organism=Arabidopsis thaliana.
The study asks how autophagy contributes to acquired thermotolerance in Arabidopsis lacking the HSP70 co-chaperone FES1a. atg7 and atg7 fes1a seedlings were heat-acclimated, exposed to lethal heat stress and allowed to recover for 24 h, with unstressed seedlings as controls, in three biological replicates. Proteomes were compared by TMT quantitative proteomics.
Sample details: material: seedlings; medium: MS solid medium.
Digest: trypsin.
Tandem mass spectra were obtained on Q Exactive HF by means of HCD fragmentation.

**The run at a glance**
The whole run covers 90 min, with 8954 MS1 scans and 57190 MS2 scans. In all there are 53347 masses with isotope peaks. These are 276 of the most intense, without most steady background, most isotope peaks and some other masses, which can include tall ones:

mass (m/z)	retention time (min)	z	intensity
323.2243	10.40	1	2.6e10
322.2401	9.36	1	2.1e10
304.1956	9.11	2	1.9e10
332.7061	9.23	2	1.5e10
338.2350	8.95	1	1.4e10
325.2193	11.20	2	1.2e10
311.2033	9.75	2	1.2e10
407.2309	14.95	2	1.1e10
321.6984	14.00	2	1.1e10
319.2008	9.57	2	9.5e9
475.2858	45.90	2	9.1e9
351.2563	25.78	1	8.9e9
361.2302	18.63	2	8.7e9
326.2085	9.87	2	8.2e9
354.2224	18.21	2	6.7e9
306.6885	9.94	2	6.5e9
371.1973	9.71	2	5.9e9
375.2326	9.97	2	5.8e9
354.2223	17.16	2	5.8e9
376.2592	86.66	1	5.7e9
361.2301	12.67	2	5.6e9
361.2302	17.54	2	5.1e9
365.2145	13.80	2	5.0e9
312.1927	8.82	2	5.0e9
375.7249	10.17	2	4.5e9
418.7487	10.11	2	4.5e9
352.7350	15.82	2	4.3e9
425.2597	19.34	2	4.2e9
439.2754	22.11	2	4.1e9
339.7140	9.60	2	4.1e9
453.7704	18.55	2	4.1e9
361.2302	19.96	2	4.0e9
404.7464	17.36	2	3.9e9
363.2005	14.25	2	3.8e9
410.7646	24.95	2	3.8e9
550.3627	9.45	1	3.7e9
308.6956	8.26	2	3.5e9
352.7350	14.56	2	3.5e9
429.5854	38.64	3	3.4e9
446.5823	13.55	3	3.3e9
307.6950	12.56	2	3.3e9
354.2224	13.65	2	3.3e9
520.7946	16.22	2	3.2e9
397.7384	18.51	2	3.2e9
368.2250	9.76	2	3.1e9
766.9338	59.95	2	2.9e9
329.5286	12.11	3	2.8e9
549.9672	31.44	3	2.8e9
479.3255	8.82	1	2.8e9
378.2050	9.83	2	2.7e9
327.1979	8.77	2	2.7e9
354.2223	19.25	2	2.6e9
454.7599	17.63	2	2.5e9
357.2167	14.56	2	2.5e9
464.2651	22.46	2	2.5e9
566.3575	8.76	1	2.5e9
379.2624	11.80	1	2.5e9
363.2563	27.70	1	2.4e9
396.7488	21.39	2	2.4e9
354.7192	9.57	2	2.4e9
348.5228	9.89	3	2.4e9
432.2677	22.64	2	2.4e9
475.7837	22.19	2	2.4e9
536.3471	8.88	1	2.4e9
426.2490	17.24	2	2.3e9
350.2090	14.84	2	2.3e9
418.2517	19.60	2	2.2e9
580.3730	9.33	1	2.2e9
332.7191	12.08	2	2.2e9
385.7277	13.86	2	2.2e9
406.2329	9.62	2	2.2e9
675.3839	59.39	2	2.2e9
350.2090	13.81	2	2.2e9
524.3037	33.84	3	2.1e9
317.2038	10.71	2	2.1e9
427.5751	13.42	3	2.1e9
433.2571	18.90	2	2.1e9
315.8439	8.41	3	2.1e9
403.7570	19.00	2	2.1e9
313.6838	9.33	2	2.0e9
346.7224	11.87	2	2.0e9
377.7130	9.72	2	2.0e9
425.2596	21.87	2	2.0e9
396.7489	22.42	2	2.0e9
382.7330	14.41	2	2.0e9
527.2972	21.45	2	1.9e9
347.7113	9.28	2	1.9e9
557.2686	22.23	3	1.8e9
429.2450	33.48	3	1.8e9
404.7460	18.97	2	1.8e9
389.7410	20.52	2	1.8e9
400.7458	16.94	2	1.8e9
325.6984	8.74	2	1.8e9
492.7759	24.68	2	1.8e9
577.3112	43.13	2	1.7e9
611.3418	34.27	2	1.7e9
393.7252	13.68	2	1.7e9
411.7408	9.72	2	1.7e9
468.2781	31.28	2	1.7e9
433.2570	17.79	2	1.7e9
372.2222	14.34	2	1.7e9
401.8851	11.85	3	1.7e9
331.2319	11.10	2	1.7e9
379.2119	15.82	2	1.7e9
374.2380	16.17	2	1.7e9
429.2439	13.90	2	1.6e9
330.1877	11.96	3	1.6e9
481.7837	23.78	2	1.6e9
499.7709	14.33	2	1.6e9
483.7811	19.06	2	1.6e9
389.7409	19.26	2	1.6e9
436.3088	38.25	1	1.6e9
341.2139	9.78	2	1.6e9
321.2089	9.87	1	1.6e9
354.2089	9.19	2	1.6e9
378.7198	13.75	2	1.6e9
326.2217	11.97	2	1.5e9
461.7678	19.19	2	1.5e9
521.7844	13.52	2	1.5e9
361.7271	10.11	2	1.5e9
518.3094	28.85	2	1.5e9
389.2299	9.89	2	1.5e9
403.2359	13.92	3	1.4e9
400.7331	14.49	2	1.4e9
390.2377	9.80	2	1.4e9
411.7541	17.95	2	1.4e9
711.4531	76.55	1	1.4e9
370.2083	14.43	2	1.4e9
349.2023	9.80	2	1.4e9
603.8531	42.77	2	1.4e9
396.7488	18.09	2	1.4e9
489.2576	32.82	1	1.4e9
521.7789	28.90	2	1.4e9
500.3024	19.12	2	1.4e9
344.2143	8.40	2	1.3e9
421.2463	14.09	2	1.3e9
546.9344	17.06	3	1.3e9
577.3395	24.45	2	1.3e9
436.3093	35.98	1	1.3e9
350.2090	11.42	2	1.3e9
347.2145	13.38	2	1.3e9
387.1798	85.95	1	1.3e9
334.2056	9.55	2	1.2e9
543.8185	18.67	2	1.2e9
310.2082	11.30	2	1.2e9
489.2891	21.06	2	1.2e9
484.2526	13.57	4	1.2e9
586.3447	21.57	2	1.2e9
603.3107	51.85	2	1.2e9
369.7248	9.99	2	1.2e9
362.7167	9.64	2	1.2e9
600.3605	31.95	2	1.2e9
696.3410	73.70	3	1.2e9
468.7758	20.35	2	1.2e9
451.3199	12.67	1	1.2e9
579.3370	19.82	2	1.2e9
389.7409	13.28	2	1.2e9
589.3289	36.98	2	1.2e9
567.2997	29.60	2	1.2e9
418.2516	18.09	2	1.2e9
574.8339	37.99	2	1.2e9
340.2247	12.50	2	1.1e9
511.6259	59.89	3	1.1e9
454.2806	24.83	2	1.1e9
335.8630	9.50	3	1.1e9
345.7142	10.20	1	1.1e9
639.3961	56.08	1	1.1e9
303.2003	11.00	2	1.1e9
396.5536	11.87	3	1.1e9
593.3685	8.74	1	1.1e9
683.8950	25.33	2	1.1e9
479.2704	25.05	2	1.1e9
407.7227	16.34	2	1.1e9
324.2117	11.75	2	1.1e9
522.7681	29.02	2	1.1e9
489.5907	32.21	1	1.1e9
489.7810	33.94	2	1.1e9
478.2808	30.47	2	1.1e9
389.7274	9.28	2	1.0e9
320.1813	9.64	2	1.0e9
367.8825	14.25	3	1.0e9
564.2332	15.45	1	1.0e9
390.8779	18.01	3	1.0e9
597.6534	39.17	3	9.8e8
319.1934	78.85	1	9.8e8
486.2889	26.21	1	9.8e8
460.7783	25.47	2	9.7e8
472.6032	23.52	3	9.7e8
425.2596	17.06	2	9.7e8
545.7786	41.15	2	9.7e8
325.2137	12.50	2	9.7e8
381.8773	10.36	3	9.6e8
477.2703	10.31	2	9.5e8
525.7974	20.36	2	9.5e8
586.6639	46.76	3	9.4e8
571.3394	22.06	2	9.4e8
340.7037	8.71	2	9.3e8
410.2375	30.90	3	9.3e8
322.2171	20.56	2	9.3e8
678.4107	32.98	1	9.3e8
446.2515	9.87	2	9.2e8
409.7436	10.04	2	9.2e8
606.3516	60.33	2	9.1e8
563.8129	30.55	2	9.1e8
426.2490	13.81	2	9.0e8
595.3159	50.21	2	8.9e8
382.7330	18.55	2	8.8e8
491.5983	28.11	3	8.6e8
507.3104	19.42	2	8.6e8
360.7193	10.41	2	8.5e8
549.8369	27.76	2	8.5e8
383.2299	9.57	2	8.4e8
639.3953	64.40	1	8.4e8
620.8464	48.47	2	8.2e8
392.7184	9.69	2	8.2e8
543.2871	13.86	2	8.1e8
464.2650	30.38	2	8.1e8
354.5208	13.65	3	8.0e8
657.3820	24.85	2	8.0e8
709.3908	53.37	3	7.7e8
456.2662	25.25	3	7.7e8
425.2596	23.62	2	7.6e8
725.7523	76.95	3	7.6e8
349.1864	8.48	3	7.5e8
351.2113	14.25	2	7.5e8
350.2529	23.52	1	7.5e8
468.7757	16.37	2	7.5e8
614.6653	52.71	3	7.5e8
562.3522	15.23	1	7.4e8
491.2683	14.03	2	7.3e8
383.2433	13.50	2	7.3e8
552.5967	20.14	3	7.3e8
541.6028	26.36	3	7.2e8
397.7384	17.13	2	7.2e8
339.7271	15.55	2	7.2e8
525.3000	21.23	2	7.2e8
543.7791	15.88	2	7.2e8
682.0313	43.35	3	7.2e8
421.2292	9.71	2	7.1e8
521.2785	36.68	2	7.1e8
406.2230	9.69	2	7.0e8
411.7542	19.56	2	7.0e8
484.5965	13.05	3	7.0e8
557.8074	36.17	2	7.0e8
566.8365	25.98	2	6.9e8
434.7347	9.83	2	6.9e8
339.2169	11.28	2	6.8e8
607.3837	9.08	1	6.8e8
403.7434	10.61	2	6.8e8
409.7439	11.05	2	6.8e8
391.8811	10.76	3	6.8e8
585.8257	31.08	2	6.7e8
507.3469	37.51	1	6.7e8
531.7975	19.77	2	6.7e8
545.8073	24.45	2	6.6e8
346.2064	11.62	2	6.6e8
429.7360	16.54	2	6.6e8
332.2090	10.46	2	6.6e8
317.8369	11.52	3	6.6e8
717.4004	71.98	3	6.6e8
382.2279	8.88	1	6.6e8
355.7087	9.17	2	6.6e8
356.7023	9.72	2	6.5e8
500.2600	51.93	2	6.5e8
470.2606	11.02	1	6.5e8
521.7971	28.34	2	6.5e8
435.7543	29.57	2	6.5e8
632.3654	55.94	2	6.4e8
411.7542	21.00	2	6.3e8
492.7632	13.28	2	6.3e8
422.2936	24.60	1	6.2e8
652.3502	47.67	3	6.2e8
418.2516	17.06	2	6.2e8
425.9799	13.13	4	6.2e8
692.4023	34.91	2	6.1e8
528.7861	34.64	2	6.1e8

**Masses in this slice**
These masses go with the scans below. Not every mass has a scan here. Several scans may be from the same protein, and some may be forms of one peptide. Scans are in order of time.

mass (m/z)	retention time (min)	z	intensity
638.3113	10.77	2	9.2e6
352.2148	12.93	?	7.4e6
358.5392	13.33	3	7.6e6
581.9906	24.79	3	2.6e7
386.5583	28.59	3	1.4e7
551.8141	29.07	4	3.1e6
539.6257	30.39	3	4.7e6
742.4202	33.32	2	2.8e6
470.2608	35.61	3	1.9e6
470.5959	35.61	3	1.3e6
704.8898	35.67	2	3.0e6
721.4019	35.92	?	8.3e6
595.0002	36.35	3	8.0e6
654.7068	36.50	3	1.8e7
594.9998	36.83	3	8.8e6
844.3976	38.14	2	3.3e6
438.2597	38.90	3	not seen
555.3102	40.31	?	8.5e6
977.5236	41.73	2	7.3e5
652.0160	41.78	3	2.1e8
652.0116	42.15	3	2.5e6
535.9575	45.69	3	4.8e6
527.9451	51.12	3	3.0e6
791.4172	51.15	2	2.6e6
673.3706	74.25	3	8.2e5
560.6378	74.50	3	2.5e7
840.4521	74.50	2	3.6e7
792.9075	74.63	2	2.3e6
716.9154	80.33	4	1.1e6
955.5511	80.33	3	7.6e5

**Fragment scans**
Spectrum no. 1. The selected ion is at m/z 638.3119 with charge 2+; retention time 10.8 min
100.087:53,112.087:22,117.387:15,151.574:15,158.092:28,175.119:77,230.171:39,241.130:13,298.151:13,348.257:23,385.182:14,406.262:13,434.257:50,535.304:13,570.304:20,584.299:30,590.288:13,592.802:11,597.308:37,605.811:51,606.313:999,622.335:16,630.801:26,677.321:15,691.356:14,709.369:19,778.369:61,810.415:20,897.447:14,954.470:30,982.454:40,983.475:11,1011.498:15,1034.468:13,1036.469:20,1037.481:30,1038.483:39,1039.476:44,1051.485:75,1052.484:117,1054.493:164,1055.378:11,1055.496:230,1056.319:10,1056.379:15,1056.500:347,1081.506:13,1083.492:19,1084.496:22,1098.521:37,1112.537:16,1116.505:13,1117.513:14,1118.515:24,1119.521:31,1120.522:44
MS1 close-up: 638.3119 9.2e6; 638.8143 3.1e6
Ion assignments: y1 at 175.119; b1 at 434.257; b2 at 535.304; b3 at 622.335; b4 at 709.369; b5 at 810.415; b6 at 897.447; b7 at 954.470; y1-NH3 at 158.092; y6-CH4SO at 590.288; y7-CH4SO at 677.321; y8-CH4SO at 778.369; b4-H2O at 691.356; b8-H2O at 1083.492; a1 at 406.262; precursor-CH4SO++ at 606.313; imm(R-NH3) at 112.087; b8-H2O isotope at 1084.496
Likeliest peptide: (+304.21)-ETSSTSGM(+15.99)R
Probability: 90%
Source protein: Diphosphomevalonate decarboxylase MVD1, peroxisomal (MVD1, O23722) (or a close relative)

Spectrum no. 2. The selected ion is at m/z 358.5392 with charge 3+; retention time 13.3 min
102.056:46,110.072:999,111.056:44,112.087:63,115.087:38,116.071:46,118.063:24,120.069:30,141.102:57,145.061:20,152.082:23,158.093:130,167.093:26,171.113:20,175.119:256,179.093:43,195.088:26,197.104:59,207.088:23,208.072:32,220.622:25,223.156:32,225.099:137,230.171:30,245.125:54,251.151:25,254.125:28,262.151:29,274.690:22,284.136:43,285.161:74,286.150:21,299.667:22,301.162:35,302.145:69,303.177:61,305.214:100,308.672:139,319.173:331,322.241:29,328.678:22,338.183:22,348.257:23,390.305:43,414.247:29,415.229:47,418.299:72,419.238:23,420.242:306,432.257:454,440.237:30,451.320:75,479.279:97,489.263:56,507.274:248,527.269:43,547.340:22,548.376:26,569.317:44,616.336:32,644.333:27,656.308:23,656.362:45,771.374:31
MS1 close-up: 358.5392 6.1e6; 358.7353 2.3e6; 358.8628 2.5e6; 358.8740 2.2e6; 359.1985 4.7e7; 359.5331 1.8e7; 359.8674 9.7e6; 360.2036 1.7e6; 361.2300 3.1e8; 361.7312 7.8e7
Ion assignments: none made
Likeliest peptide: no peptide assigned

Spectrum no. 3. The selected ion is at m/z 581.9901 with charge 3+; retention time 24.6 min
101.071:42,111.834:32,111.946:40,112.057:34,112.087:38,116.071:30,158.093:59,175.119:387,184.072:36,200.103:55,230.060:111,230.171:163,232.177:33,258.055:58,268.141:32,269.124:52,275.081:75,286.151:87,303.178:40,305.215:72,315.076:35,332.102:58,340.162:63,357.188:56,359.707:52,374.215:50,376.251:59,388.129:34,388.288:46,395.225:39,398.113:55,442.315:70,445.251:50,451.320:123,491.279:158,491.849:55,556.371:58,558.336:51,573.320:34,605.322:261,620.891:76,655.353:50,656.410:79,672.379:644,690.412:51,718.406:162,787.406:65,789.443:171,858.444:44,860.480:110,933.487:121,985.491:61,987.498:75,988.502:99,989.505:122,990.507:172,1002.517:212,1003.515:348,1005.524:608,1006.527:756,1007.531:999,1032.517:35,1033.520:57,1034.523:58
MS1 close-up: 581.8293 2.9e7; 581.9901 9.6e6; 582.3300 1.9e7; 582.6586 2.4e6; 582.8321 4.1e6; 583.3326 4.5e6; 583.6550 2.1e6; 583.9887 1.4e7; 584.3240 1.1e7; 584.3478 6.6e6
Ion assignments: y1 at 451.320; y2++ at 442.315; y3++ at 491.849; y4++ at 556.371; y5++ at 620.891; y6++ at 656.410; b2 at 275.081; b3 at 332.102; b2-NH3 at 258.055; b3-NH3 at 315.076; whole tag at 305.215
Likeliest peptide: C(+57.02)NGTAEEVK(+304.21)K(+304.21)
Probability: 90%
Source protein: Triosephosphate isomerase, cytosolic (CTIMC, P48491)

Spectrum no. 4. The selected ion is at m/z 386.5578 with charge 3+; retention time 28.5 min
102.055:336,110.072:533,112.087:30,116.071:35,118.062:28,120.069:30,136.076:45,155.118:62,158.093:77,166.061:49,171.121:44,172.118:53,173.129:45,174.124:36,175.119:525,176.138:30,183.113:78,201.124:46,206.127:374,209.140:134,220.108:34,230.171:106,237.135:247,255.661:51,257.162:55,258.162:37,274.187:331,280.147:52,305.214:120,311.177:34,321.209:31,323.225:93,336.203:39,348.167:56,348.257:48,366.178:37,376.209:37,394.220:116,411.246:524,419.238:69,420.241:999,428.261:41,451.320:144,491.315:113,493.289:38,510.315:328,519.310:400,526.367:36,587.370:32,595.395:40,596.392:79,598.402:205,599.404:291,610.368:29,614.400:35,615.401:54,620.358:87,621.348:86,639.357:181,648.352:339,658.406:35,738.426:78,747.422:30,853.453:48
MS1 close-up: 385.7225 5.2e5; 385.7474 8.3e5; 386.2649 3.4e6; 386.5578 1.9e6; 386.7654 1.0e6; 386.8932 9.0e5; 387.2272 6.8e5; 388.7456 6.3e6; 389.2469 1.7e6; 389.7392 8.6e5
Ion assignments: y1 at 175.119; y2 at 274.187; y3 at 411.246; y3++ at 206.127; y4 at 510.315; y4++ at 255.661; y5 at 639.357; y6 at 738.426; b1 at 420.241; b2 at 519.310; b3 at 648.352; b4 at 747.422; y1-NH3 at 158.093; y2-NH3 at 257.162; y3-NH3 at 394.220; y4-NH3 at 493.289; y5-H2O at 621.348; y5-H2O++ at 311.177; a2 at 491.315; a3 at 620.358; VH-CO internal at 209.140; VH internal at 237.135; VHV internal at 336.203; EVH-H2O internal at 348.167; EVH internal at 366.178; imm(E) at 102.055; imm(H) at 110.072; imm(R-NH3) at 112.087; whole tag at 305.214
Likeliest peptide: (+304.21)-DVEVHVR
Probability: 99%
Source protein: Nuclear transport factor 2 (NTF2) family protein (At3g09250, F4IZV9)

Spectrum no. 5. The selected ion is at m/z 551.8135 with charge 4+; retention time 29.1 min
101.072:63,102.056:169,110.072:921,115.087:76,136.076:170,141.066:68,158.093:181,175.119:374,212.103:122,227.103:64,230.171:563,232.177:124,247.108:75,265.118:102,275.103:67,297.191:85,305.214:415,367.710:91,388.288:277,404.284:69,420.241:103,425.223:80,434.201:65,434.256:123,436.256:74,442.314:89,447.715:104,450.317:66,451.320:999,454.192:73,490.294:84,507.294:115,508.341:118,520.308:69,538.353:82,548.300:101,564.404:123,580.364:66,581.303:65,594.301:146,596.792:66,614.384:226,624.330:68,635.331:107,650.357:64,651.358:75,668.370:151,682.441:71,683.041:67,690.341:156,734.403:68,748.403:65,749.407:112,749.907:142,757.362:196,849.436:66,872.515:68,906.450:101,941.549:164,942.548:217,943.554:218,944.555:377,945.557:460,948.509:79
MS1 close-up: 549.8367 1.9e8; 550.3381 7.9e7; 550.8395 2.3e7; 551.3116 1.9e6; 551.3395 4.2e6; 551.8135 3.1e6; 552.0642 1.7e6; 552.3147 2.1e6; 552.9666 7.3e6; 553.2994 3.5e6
Ion assignments: y1 at 451.320; y2 at 580.364; b4 at 734.403; b4++ at 367.710; b5 at 849.436; b5++ at 425.223; b6 at 948.509; b8++ at 596.792; imm(E) at 102.056; whole tag at 305.214
Likeliest peptide: (+304.21)-SRADDVEDK(+304.21)EK(+304.21)
Probability: 90%
Source protein: Diphosphomevalonate decarboxylase MVD1, peroxisomal (MVD1, O23722)

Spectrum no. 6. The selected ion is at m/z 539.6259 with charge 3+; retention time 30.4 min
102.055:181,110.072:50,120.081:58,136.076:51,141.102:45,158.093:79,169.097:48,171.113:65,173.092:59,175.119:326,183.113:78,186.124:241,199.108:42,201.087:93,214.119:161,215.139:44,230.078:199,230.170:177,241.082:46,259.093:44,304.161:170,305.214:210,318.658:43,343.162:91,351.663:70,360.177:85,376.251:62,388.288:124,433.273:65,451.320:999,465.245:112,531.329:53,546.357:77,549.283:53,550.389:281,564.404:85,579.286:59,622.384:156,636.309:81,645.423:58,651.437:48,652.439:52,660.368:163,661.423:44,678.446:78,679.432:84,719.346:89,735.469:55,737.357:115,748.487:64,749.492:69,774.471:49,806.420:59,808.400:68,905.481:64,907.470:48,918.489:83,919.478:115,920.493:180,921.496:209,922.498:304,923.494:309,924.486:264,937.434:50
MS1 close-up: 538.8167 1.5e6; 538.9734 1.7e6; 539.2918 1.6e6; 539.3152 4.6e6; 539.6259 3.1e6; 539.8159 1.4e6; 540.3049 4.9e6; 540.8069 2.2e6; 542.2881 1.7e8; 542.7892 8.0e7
Ion assignments: y1 at 451.320; y2 at 550.389; y3 at 679.432; b1 at 465.245; b2 at 579.286; b3 at 636.309; b4 at 737.357; b5 at 808.400; b6 at 937.434; y3-H2O at 661.423; b4-H2O at 719.346; imm(E) at 102.055; whole tag at 305.214
Likeliest peptide: (+304.21)-C(+57.02)NGTAEEVK(+304.21) as its M+1 isotope
Probability: 99%
Source protein: Triosephosphate isomerase, cytosolic (CTIMC, P48491)

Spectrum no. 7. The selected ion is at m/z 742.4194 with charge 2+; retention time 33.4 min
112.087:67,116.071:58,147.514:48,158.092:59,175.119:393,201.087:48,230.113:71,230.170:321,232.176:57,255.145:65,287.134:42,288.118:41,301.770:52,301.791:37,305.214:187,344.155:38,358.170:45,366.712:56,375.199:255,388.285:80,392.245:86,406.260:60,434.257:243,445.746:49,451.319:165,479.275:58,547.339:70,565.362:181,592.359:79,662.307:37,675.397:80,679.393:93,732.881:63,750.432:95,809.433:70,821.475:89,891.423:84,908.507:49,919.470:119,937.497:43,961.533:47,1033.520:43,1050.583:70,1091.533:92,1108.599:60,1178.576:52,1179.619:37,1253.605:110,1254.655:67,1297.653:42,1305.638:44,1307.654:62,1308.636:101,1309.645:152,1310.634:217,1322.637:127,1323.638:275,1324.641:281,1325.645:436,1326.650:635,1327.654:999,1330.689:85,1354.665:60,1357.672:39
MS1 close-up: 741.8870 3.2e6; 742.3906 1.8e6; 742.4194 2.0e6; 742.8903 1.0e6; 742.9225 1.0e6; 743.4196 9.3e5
Ion assignments: y1 at 451.319; y2 at 565.362; y4 at 809.433; y5 at 937.497; y6 at 1050.583; b1 at 434.257; b2 at 547.339; b3 at 675.397; b5 at 919.470; b6 at 1033.520; a1 at 406.260; whole tag at 305.214
Likeliest peptide: (+304.21)-ELQEDNK(+304.21)
Probability: 90%
Source protein: Nuclear transport factor 2 (NTF2) family protein (At3g09250, F4IZV9)

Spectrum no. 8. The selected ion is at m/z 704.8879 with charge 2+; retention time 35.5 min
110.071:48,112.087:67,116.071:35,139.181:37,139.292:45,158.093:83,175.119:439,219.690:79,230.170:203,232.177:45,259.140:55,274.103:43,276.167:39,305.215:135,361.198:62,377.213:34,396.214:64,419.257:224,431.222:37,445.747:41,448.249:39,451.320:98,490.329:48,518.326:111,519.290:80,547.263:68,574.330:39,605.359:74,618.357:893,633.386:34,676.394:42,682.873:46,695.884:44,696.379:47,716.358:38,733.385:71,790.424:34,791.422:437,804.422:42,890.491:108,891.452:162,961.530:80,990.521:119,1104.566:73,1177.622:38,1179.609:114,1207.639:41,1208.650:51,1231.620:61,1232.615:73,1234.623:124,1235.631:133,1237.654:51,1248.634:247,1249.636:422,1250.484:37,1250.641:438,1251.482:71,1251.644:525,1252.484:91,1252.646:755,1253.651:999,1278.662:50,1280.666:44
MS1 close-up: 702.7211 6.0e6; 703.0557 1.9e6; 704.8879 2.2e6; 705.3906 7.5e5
Ion assignments: y1 at 175.119; y2 at 276.167; y3 at 377.213; y4 at 448.249; y5 at 519.290; y6 at 618.357; y7 at 733.385; y8 at 804.422; y9 at 891.452; y10 at 990.521; b1 at 419.257; b2 at 518.326; b3 at 605.359; b4 at 676.394; b5 at 791.422; b6 at 890.491; b7 at 961.530; y1-NH3 at 158.093; y2-NH3 at 259.140; y4-NH3 at 431.222; y7-NH3 at 716.358; a2 at 490.329; precursor-H2O++ at 695.884; precursor-NH3++ at 696.379; SAD internal at 274.103; imm(R-NH3) at 112.087; whole tag at 305.215
Likeliest peptide: (+304.21)-NVSADVAATTR
Probability: 99%
Source protein: Triosephosphate isomerase, cytosolic (CTIMC, P48491)

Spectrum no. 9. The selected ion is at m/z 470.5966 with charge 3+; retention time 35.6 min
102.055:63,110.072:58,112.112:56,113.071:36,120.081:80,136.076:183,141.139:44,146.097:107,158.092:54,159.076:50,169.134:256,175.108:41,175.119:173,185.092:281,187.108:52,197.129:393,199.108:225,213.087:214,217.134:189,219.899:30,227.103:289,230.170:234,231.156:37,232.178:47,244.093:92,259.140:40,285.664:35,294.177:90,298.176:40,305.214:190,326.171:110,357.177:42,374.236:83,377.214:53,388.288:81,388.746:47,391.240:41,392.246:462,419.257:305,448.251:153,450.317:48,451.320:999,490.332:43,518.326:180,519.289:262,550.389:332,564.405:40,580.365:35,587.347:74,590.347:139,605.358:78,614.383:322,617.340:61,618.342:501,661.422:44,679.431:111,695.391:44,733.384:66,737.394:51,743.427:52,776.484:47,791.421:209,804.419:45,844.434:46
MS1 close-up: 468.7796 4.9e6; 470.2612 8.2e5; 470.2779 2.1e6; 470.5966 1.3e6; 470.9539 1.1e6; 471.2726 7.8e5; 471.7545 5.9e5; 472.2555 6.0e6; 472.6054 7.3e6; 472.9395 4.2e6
Ion assignments: y1 at 175.119; y3 at 377.214; y4 at 448.251; y5 at 519.289; y7 at 733.384; y8 at 804.419; b1 at 419.257; b2 at 518.326; b3 at 605.358; b5 at 791.421; y1-NH3 at 158.092; y2-NH3 at 259.140; b3-H2O at 587.347; a2 at 490.332; whole tag at 305.214
Likeliest peptide: (+304.21)-NVSADVAATTR as its M+1 isotope
Probability: 99%
Source protein: Triosephosphate isomerase, cytosolic (CTIMC, P48491)

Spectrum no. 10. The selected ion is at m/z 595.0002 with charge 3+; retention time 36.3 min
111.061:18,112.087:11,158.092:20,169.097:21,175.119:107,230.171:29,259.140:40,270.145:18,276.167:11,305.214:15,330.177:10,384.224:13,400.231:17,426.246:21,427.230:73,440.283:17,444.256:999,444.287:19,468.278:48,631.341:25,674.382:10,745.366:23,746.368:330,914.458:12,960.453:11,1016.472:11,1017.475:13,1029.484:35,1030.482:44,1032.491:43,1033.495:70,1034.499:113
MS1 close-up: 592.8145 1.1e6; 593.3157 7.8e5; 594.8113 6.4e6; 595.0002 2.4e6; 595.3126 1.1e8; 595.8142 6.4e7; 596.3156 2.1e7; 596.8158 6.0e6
Ion assignments: imm(R-NH3) at 112.087; whole tag at 305.214
Likeliest peptide: (+304.21)-RNEDEVIDGK(+304.21)
Probability: 60%
Not ruled out: (+304.21)-SFLDRLDLQNTR as its M+1 isotope, 10%
Source protein: Methionine aminopeptidase 1D, chloroplastic/mitochondrial (MAP1D, Q9FV50), if the peptide is right

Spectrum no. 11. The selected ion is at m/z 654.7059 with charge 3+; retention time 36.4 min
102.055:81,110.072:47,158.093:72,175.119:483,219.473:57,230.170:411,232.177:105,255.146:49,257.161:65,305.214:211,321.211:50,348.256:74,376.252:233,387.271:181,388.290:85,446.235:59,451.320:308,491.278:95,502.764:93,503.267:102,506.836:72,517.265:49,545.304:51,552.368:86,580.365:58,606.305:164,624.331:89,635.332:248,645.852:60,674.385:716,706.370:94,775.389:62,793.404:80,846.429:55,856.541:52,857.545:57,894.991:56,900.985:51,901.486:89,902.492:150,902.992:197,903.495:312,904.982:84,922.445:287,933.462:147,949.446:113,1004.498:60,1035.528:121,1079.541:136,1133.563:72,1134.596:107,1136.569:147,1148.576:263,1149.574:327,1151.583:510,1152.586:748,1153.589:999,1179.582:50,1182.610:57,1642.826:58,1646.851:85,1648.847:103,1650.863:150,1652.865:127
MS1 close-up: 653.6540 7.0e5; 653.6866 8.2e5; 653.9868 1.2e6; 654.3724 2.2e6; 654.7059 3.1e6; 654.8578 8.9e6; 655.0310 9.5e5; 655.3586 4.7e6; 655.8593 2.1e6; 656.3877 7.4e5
Ion assignments: y1 at 451.320; y2 at 580.365; y3++ at 506.836; b1 at 376.252; b2 at 491.278; b3 at 606.305; b6 at 949.446; a1 at 348.256; imm(E) at 102.055; whole tag at 305.214
Likeliest peptide: (+304.21)-ADDVEDK(+304.21)EK(+304.21) as its M+1 isotope
Probability: 85%
Source protein: Diphosphomevalonate decarboxylase MVD1, peroxisomal (MVD1, O23722)

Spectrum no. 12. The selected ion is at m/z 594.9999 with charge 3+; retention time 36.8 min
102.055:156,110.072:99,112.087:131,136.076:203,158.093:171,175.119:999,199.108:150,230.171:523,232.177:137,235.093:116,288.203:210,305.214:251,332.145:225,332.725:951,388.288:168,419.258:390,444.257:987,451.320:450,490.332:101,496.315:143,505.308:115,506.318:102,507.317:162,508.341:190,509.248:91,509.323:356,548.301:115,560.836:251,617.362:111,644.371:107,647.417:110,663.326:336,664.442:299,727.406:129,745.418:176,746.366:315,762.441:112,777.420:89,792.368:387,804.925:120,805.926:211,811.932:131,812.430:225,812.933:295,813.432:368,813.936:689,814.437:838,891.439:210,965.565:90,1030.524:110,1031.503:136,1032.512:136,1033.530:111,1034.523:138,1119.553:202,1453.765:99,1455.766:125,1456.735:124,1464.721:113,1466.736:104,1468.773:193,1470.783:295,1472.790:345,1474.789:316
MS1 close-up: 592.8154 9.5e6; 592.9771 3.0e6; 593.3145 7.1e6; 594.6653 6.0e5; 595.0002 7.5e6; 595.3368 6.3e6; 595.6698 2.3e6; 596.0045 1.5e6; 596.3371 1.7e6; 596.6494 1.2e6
Ion assignments: y1 at 175.119; y3 at 664.442; y3++ at 332.725; y6++ at 496.315; y7++ at 560.836; b1 at 419.258; b2 at 548.301; b3 at 663.326; b4 at 792.368; b5 at 891.439; b7 at 1119.553; y1-NH3 at 158.093; y3-NH3 at 647.417; y4-NH3 at 762.441; imm(E) at 102.055; imm(R-NH3) at 112.087; whole tag at 305.214
Likeliest peptide: (+304.21)-NEDEVIDGK(+304.21)R
Probability: 99%
Source protein: Methionine aminopeptidase 1D, chloroplastic/mitochondrial (MAP1D, Q9FV50)

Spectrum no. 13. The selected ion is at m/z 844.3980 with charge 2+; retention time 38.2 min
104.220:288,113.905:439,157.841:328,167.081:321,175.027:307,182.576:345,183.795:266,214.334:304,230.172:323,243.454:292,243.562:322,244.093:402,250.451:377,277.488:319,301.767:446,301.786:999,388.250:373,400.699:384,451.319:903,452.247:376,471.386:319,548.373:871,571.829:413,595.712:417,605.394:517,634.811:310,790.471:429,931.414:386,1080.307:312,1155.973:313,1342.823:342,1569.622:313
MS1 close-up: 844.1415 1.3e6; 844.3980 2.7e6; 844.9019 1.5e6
Ion assignments: none made
Likeliest peptide: unidentified

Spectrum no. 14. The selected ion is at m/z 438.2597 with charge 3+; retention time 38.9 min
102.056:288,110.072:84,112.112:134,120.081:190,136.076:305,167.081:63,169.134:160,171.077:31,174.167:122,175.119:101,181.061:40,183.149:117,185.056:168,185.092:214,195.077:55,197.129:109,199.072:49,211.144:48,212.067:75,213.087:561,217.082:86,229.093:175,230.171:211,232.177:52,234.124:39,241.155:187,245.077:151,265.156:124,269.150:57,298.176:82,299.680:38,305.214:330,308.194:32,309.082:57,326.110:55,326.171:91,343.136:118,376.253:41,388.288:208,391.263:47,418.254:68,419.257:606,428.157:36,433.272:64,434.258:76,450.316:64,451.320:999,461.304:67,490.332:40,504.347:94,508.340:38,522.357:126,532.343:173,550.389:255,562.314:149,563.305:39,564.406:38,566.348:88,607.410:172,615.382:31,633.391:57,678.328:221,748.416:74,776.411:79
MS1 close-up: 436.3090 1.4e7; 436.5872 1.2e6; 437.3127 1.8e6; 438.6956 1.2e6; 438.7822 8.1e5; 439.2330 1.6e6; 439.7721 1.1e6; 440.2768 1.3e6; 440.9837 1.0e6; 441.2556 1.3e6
Ion assignments: none made
Likeliest peptide: no peptide assigned

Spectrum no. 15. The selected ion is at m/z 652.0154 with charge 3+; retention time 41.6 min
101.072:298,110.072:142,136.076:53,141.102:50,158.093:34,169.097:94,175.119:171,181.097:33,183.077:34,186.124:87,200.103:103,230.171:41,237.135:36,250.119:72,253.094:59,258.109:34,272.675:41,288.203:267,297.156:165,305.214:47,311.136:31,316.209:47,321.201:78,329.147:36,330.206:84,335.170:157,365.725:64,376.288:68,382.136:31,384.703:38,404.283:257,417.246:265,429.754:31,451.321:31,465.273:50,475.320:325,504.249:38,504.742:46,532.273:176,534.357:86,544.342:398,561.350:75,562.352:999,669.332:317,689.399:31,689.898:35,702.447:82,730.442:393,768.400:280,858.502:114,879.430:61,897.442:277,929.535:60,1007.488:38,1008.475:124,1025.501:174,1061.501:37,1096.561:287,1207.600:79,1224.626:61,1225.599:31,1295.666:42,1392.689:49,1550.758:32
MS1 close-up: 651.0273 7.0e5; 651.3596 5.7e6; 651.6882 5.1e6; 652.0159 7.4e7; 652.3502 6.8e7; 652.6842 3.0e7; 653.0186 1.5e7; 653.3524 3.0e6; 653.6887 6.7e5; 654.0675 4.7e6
Ion assignments: y1 at 175.119; y2 at 288.203; y3 at 417.246; y4 at 532.273; y5 at 669.332; y5++ at 335.170; y6 at 768.400; y6++ at 384.703; y7 at 897.442; y8 at 1025.501; y12 at 1392.689; y14 at 1550.758; b1 at 404.283; b2 at 475.320; b3 at 562.352; b5 at 730.442; b6 at 858.502; b7 at 929.535; y1-NH3 at 158.093; y7-H2O at 879.430; y8-H2O at 1007.488; y8-NH3 at 1008.475; y8-H2O++ at 504.249; y8-NH3++ at 504.742; b3-H2O at 544.342; a1 at 376.288; a3 at 534.357; a5 at 702.447; PA-CO internal at 141.102; PA internal at 169.097; AQ internal at 200.103; VH internal at 237.135; HD internal at 253.094; QE internal at 258.109; PAQ internal at 297.156; AQE-H2O internal at 311.136; AQE internal at 329.147; HDE internal at 382.136; imm(Q) at 101.072; imm(H) at 110.072; whole tag at 305.214
Likeliest peptide: (+304.21)-VASPAQAQEVHDELR
Probability: 99%
Source protein: Triosephosphate isomerase, cytosolic (CTIMC, P48491)

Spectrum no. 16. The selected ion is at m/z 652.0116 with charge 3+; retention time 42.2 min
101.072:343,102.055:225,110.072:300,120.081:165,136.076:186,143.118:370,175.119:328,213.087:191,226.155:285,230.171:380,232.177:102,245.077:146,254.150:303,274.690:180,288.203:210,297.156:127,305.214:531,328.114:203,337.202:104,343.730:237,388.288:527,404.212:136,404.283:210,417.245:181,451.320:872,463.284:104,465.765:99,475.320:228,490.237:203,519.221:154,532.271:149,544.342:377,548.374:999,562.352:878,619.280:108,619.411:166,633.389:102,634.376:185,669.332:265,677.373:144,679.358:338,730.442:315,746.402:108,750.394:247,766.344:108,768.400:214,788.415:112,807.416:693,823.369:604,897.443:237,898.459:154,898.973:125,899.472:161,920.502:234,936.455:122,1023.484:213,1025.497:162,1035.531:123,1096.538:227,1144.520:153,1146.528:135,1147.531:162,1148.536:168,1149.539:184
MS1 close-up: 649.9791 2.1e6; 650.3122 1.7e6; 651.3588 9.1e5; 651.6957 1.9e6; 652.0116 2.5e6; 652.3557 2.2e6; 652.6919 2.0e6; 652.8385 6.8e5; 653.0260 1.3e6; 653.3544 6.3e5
Same precursor as scan 15. Shared peaks include that scan's y1, y2, y3, y4, y5, y6, y7 and y8.
Ion assignments: y1 at 175.119; y2 at 288.203; y3 at 417.245; y4 at 532.271; y5 at 669.332; y6 at 768.400; y7 at 897.443; y8 at 1025.497; y9 at 1096.538; b1 at 404.283; b2 at 475.320; b3 at 562.352; b5 at 730.442; y6-H2O at 750.394; b3-H2O at 544.342; PAQ internal at 297.156; imm(Q) at 101.072; imm(E) at 102.055; imm(H) at 110.072; whole tag at 305.214
Likeliest peptide: (+304.21)-VASPAQAQEVHDELR
Probability: 90%
Source protein: Triosephosphate isomerase, cytosolic (CTIMC, P48491)

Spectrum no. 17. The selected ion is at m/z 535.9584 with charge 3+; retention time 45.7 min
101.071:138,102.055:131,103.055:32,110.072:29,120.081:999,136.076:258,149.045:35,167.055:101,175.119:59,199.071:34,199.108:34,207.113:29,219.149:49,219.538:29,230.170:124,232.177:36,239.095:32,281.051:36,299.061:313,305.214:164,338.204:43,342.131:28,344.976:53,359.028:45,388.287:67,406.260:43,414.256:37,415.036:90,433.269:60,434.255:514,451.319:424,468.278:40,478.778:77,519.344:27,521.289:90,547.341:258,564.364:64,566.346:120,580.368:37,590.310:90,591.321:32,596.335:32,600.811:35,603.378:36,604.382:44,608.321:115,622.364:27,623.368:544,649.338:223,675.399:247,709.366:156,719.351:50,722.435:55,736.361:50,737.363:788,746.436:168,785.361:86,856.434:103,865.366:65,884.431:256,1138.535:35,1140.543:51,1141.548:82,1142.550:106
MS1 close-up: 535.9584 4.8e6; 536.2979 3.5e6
Ion assignments: y1 at 451.319; y2 at 566.346; y3 at 623.368; y4 at 722.435; b1 at 434.255; b2 at 521.289; b3 at 608.321; b4 at 737.363; b5 at 884.431; b3-H2O at 590.310; b4-H2O at 719.351; a1 at 406.260; a4 at 709.366; a5 at 856.434; imm(E) at 102.055; imm(F) at 120.081; whole tag at 305.214
Likeliest peptide: (+304.21)-ESSEFVGDK(+304.21)
Probability: 99%
Source protein: Triosephosphate isomerase, cytosolic (CTIMC, P48491)

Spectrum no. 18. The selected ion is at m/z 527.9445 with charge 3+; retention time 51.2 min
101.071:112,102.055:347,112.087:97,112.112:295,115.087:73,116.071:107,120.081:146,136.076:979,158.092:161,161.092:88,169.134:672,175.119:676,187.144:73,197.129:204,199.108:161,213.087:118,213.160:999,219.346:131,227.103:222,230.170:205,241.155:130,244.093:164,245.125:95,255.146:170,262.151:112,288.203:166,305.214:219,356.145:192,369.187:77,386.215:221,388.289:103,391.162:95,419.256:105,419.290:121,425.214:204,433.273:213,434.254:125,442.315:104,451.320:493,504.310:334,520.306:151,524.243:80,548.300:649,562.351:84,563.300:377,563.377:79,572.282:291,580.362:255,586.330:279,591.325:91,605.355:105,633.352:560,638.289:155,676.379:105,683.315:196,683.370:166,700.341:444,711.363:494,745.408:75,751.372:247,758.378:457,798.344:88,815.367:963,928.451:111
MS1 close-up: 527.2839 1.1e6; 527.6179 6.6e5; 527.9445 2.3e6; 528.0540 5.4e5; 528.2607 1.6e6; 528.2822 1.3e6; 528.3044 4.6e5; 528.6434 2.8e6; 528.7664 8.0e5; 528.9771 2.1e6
Ion assignments: y1 at 175.119; y4 at 386.215; y6 at 586.330; y8 at 758.378; b2 at 419.256; b3 at 548.300; b4 at 711.363; y1-NH3 at 158.092; y2-NH3 at 255.146; y4-NH3 at 369.187; a3 at 520.306; a4 at 683.370; imm(E) at 102.055; imm(R-NH3) at 112.087; imm(Y) at 136.076; whole tag at 305.214
Likeliest peptide: (+304.21)-GGEYIGDSLGGPR
Probability: 95%
Source protein: Protein PTST homolog 3, chloroplastic (PTST, F4KFB3)
Further peaks fit a co-eluting peptide: (+304.21)-GAAEPVLNAYDR [z=3] - b2 at 433.273; b3 at 504.310; y4 at 524.243; b4 at 633.352; y5 at 638.289; y6 at 751.372

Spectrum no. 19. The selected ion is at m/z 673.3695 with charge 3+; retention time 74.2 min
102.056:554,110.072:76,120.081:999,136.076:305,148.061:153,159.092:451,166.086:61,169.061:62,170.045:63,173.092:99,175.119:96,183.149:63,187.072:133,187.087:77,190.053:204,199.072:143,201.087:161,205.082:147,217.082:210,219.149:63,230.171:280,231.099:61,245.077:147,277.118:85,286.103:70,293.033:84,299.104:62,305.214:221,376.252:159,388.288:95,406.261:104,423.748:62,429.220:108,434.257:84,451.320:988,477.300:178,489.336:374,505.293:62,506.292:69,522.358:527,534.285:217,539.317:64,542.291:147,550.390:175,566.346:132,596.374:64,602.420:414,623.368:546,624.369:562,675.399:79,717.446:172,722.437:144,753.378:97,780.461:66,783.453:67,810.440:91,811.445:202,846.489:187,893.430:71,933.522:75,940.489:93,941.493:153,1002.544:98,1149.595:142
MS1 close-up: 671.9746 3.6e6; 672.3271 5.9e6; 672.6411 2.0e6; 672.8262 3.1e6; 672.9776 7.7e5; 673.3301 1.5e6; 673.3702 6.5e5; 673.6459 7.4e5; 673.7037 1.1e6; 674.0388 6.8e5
Against scan 17, this peptide measures about 412.23 Da heavier. Shared peaks include that scan's y1, y2, y3 and y4. Moved by the same mass: scan 17's b1 to 846.489 (b5 here), b2 to 933.522 (b6 here), b4 to 1149.595 (b8 here).
Ion assignments: y1 at 451.320; y2 at 566.346; y3 at 623.368; y4 at 722.437; b1 at 376.252; b2 at 489.336; b3 at 602.420; b4 at 717.446; b5 at 846.489; b6 at 933.522; b8 at 1149.595; y7-H2O++ at 534.285; b7-H2O at 1002.544; imm(E) at 102.056; imm(F) at 120.081; whole tag at 305.214
Likeliest peptide: (+304.21)-AILN(+0.98)ESSEFVGDK(+304.21)
Probability: 99%
Source protein: Triosephosphate isomerase, cytosolic (CTIMC, P48491)

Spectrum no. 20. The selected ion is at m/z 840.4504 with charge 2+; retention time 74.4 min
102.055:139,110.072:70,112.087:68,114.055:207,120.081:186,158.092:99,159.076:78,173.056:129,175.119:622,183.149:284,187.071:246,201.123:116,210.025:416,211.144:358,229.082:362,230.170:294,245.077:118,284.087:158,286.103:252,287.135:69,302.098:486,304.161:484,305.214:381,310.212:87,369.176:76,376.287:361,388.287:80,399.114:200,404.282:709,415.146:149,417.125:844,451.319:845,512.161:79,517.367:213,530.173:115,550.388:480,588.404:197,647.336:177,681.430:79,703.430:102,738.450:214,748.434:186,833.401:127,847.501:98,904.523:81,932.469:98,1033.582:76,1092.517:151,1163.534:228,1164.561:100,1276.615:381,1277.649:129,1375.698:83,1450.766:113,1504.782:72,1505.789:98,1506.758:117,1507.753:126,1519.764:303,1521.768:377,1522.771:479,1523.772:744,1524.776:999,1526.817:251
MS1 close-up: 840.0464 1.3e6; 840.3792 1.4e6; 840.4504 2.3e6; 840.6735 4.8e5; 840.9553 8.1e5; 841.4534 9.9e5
Ion assignments: y1 at 175.119; y2 at 304.161; y5 at 647.336; y7 at 833.401; y8 at 932.469; y10 at 1163.534; y11 at 1276.615; b1 at 404.282; b2 at 517.367; b3 at 588.404; b4 at 748.434; b5 at 847.501; b6 at 904.523; b11 at 1505.789; y1-NH3 at 158.092; y2-NH3 at 287.135; a1 at 376.287; imm(E) at 102.055; imm(R-NH3) at 112.087; whole tag at 305.214
Likeliest peptide: (+304.21)-VIAC(+57.02)VGETLEER
Probability: 99%
Source protein: Triosephosphate isomerase, cytosolic (CTIMC, P48491)

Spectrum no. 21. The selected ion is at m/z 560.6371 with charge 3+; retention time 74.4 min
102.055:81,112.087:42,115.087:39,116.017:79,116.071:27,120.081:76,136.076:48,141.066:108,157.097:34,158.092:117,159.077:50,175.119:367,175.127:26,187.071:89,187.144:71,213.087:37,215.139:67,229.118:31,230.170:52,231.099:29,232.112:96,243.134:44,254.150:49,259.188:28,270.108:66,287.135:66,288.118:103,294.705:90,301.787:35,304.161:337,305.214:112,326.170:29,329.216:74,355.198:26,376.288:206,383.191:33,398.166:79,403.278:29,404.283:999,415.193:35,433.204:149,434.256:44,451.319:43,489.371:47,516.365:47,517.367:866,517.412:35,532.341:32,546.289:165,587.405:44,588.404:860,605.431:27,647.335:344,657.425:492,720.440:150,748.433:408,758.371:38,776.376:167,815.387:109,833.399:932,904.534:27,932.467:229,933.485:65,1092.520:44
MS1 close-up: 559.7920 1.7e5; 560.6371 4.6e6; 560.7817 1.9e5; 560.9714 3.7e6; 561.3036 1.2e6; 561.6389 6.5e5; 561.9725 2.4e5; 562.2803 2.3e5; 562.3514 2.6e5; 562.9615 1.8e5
The same neutral mass as scan 20, in a different charge state and at about the same time. Recurring here: scan 20's b2, b3, b4, y1, y2, y5, y7 and y8.
Ion assignments: y1 at 175.119; y2 at 304.161; y3 at 433.204; y4 at 546.289; y5 at 647.335; y6 at 776.376; y7 at 833.399; y8 at 932.467; b1 at 404.283; b2 at 517.367; b3 at 588.404; b4 at 748.433; y1-NH3 at 158.092; y2-NH3 at 287.135; y3-H2O at 415.193; y6-H2O at 758.371; y7-H2O at 815.387; a1 at 376.288; a2 at 489.371; a4 at 720.440; VG internal at 157.097; GE-CO internal at 159.077; GE internal at 187.071; TL-CO internal at 187.144; ET-H2O internal at 213.087; TL internal at 215.139; ET internal at 231.099; LE internal at 243.134; GET-H2O internal at 270.108; GET internal at 288.118; imm(E) at 102.055; imm(R-NH3) at 112.087; whole tag at 305.214
Likeliest peptide: (+304.21)-VIAC(+57.02)VGETLEER
Probability: 99%
Source protein: Triosephosphate isomerase, cytosolic (CTIMC, P48491)

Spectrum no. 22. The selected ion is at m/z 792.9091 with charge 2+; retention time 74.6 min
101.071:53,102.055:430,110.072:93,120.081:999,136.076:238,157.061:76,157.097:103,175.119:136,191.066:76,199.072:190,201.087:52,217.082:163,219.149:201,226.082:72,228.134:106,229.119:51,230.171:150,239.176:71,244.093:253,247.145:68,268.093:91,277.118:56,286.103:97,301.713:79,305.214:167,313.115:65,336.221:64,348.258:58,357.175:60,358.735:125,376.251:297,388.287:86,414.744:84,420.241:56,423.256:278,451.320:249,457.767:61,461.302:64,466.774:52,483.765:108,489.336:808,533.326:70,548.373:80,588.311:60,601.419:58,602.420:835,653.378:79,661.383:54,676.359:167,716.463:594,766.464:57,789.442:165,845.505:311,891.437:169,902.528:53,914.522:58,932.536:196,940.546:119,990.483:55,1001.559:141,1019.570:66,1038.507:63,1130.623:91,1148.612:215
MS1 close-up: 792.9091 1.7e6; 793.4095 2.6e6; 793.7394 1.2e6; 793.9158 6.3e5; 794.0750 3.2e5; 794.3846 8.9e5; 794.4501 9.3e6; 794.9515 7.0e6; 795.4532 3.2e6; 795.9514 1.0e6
Compared with scan 19, the neutral mass is about 433.28 Da lighter. Shared peaks include scan 19's b1, b2 and b3.
Ion assignments: y2 at 191.066; b1 at 376.251; b2 at 489.336; b3 at 602.420; b4 at 716.463; b5 at 845.505; b6 at 932.536; b7 at 1019.570; b8 at 1148.612; b6-H2O at 914.522; b7-H2O at 1001.559; a1 at 348.258; VG internal at 157.097; ES-H2O internal at 199.072; ES internal at 217.082; FV-CO internal at 219.149; NE-H2O internal at 226.082; LN internal at 228.134; NE internal at 244.093; FV internal at 247.145; EF internal at 277.118; LNE internal at 357.175; imm(E) at 102.055; imm(F) at 120.081; whole tag at 305.214
Likeliest peptide: (+304.21)-AILNESSEFVGD
Probability: 99%
Source protein: Triosephosphate isomerase, cytosolic (CTIMC, P48491)

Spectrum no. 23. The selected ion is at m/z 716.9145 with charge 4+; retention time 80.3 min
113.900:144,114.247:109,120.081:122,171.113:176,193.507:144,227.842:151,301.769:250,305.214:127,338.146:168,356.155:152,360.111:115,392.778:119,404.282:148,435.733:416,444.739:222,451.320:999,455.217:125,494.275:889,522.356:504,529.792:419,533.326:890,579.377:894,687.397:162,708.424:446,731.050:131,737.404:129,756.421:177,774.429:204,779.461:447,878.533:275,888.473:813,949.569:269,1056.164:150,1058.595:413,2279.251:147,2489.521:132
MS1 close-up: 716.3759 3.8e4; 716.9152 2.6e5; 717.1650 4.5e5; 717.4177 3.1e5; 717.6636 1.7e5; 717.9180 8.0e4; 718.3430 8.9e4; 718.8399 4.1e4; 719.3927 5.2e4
Ion assignments: y1 at 451.320; y2 at 522.356; y3 at 579.377; y4 at 708.424; y5 at 779.461; y6 at 878.533; y7 at 949.569; b1 at 404.282; b2 at 533.326; b4 at 687.397; b5 at 774.429; b6 at 888.473; b8 at 1058.595; b5-H2O at 756.421; VA internal at 171.113; PGSN internal at 356.155; imm(F) at 120.081; whole tag at 305.214
Likeliest peptide: (+304.21)-VEPGSNVAIFGLGTVGLAVAEGAK(+304.21)
Probability: 99%
Source protein: Alcohol dehydrogenase class-3 (ADH2, Q96533)

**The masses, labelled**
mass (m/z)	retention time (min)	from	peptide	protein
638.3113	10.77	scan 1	(+304.21)-ETSSTSGM(+15.99)R	MVD1 (or a close relative)
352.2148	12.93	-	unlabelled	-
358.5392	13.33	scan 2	unlabelled	-
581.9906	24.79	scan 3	C(+57.02)NGTAEEVK(+304.21)K(+304.21)	CTIMC
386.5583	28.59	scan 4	(+304.21)-DVEVHVR	Nuclear transport factor 2 (NTF2) family protein (F4IZV9)
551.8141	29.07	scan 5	(+304.21)-SRADDVEDK(+304.21)EK(+304.21)	MVD1
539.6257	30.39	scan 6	(+304.21)-C(+57.02)NGTAEEVK(+304.21) as its M+1 isotope	CTIMC
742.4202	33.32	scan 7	(+304.21)-ELQEDNK(+304.21)	Nuclear transport factor 2 (NTF2) family protein (F4IZV9)
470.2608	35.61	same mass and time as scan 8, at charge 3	(+304.21)-NVSADVAATTR	CTIMC
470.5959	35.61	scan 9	(+304.21)-NVSADVAATTR as its M+1 isotope	CTIMC
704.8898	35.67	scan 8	(+304.21)-NVSADVAATTR	CTIMC
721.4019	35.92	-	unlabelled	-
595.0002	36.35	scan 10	(+304.21)-RNEDEVIDGK(+304.21) (uncertain)	MAP1D, if the peptide is right
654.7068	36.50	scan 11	(+304.21)-ADDVEDK(+304.21)EK(+304.21) as its M+1 isotope	MVD1
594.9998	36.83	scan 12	(+304.21)-NEDEVIDGK(+304.21)R	MAP1D
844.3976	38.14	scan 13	unlabelled	-
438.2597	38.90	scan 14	unlabelled	-
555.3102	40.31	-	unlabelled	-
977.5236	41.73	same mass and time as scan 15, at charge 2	(+304.21)-VASPAQAQEVHDELR	CTIMC
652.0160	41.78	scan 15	(+304.21)-VASPAQAQEVHDELR	CTIMC
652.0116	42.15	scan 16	(+304.21)-VASPAQAQEVHDELR	CTIMC
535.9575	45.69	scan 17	(+304.21)-ESSEFVGDK(+304.21)	CTIMC
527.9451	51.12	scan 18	(+304.21)-GGEYIGDSLGGPR	PTST
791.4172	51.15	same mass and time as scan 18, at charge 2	(+304.21)-GGEYIGDSLGGPR	PTST
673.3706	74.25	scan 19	(+304.21)-AILN(+0.98)ESSEFVGDK(+304.21)	CTIMC
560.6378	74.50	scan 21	(+304.21)-VIAC(+57.02)VGETLEER	CTIMC
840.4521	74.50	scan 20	(+304.21)-VIAC(+57.02)VGETLEER	CTIMC
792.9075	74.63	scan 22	(+304.21)-AILNESSEFVGD	CTIMC
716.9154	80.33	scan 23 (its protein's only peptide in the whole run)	(+304.21)-VEPGSNVAIFGLGTVGLAVAEGAK(+304.21)	ADH2 (rests on one peptide)
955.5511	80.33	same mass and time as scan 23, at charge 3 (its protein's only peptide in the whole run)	(+304.21)-VEPGSNVAIFGLGTVGLAVAEGAK(+304.21)	ADH2 (rests on one peptide)

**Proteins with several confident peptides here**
- Scans 1, 5 and 11: 3 peptides of Diphosphomevalonate decarboxylase MVD1, peroxisomal (MVD1, O23722). These scans cover residues 88-98 and 213-221 of its 412 residues. 1 of the peptides could also come from a close relative.
- Scans 3, 6, 8, 9, 15, 16, 17, 19, 20, 21 and 22: 8 peptides of Triosephosphate isomerase, cytosolic (CTIMC, P48491). These scans cover residues 13-22, 101-113, 124-135, 176-190 and 196-206 of its 254 residues.
- Scans 4 and 7: 2 peptides of Nuclear transport factor 2 (NTF2) family protein (At3g09250, F4IZV9). These scans cover residues 101-107 and 176-182 of its 246 residues.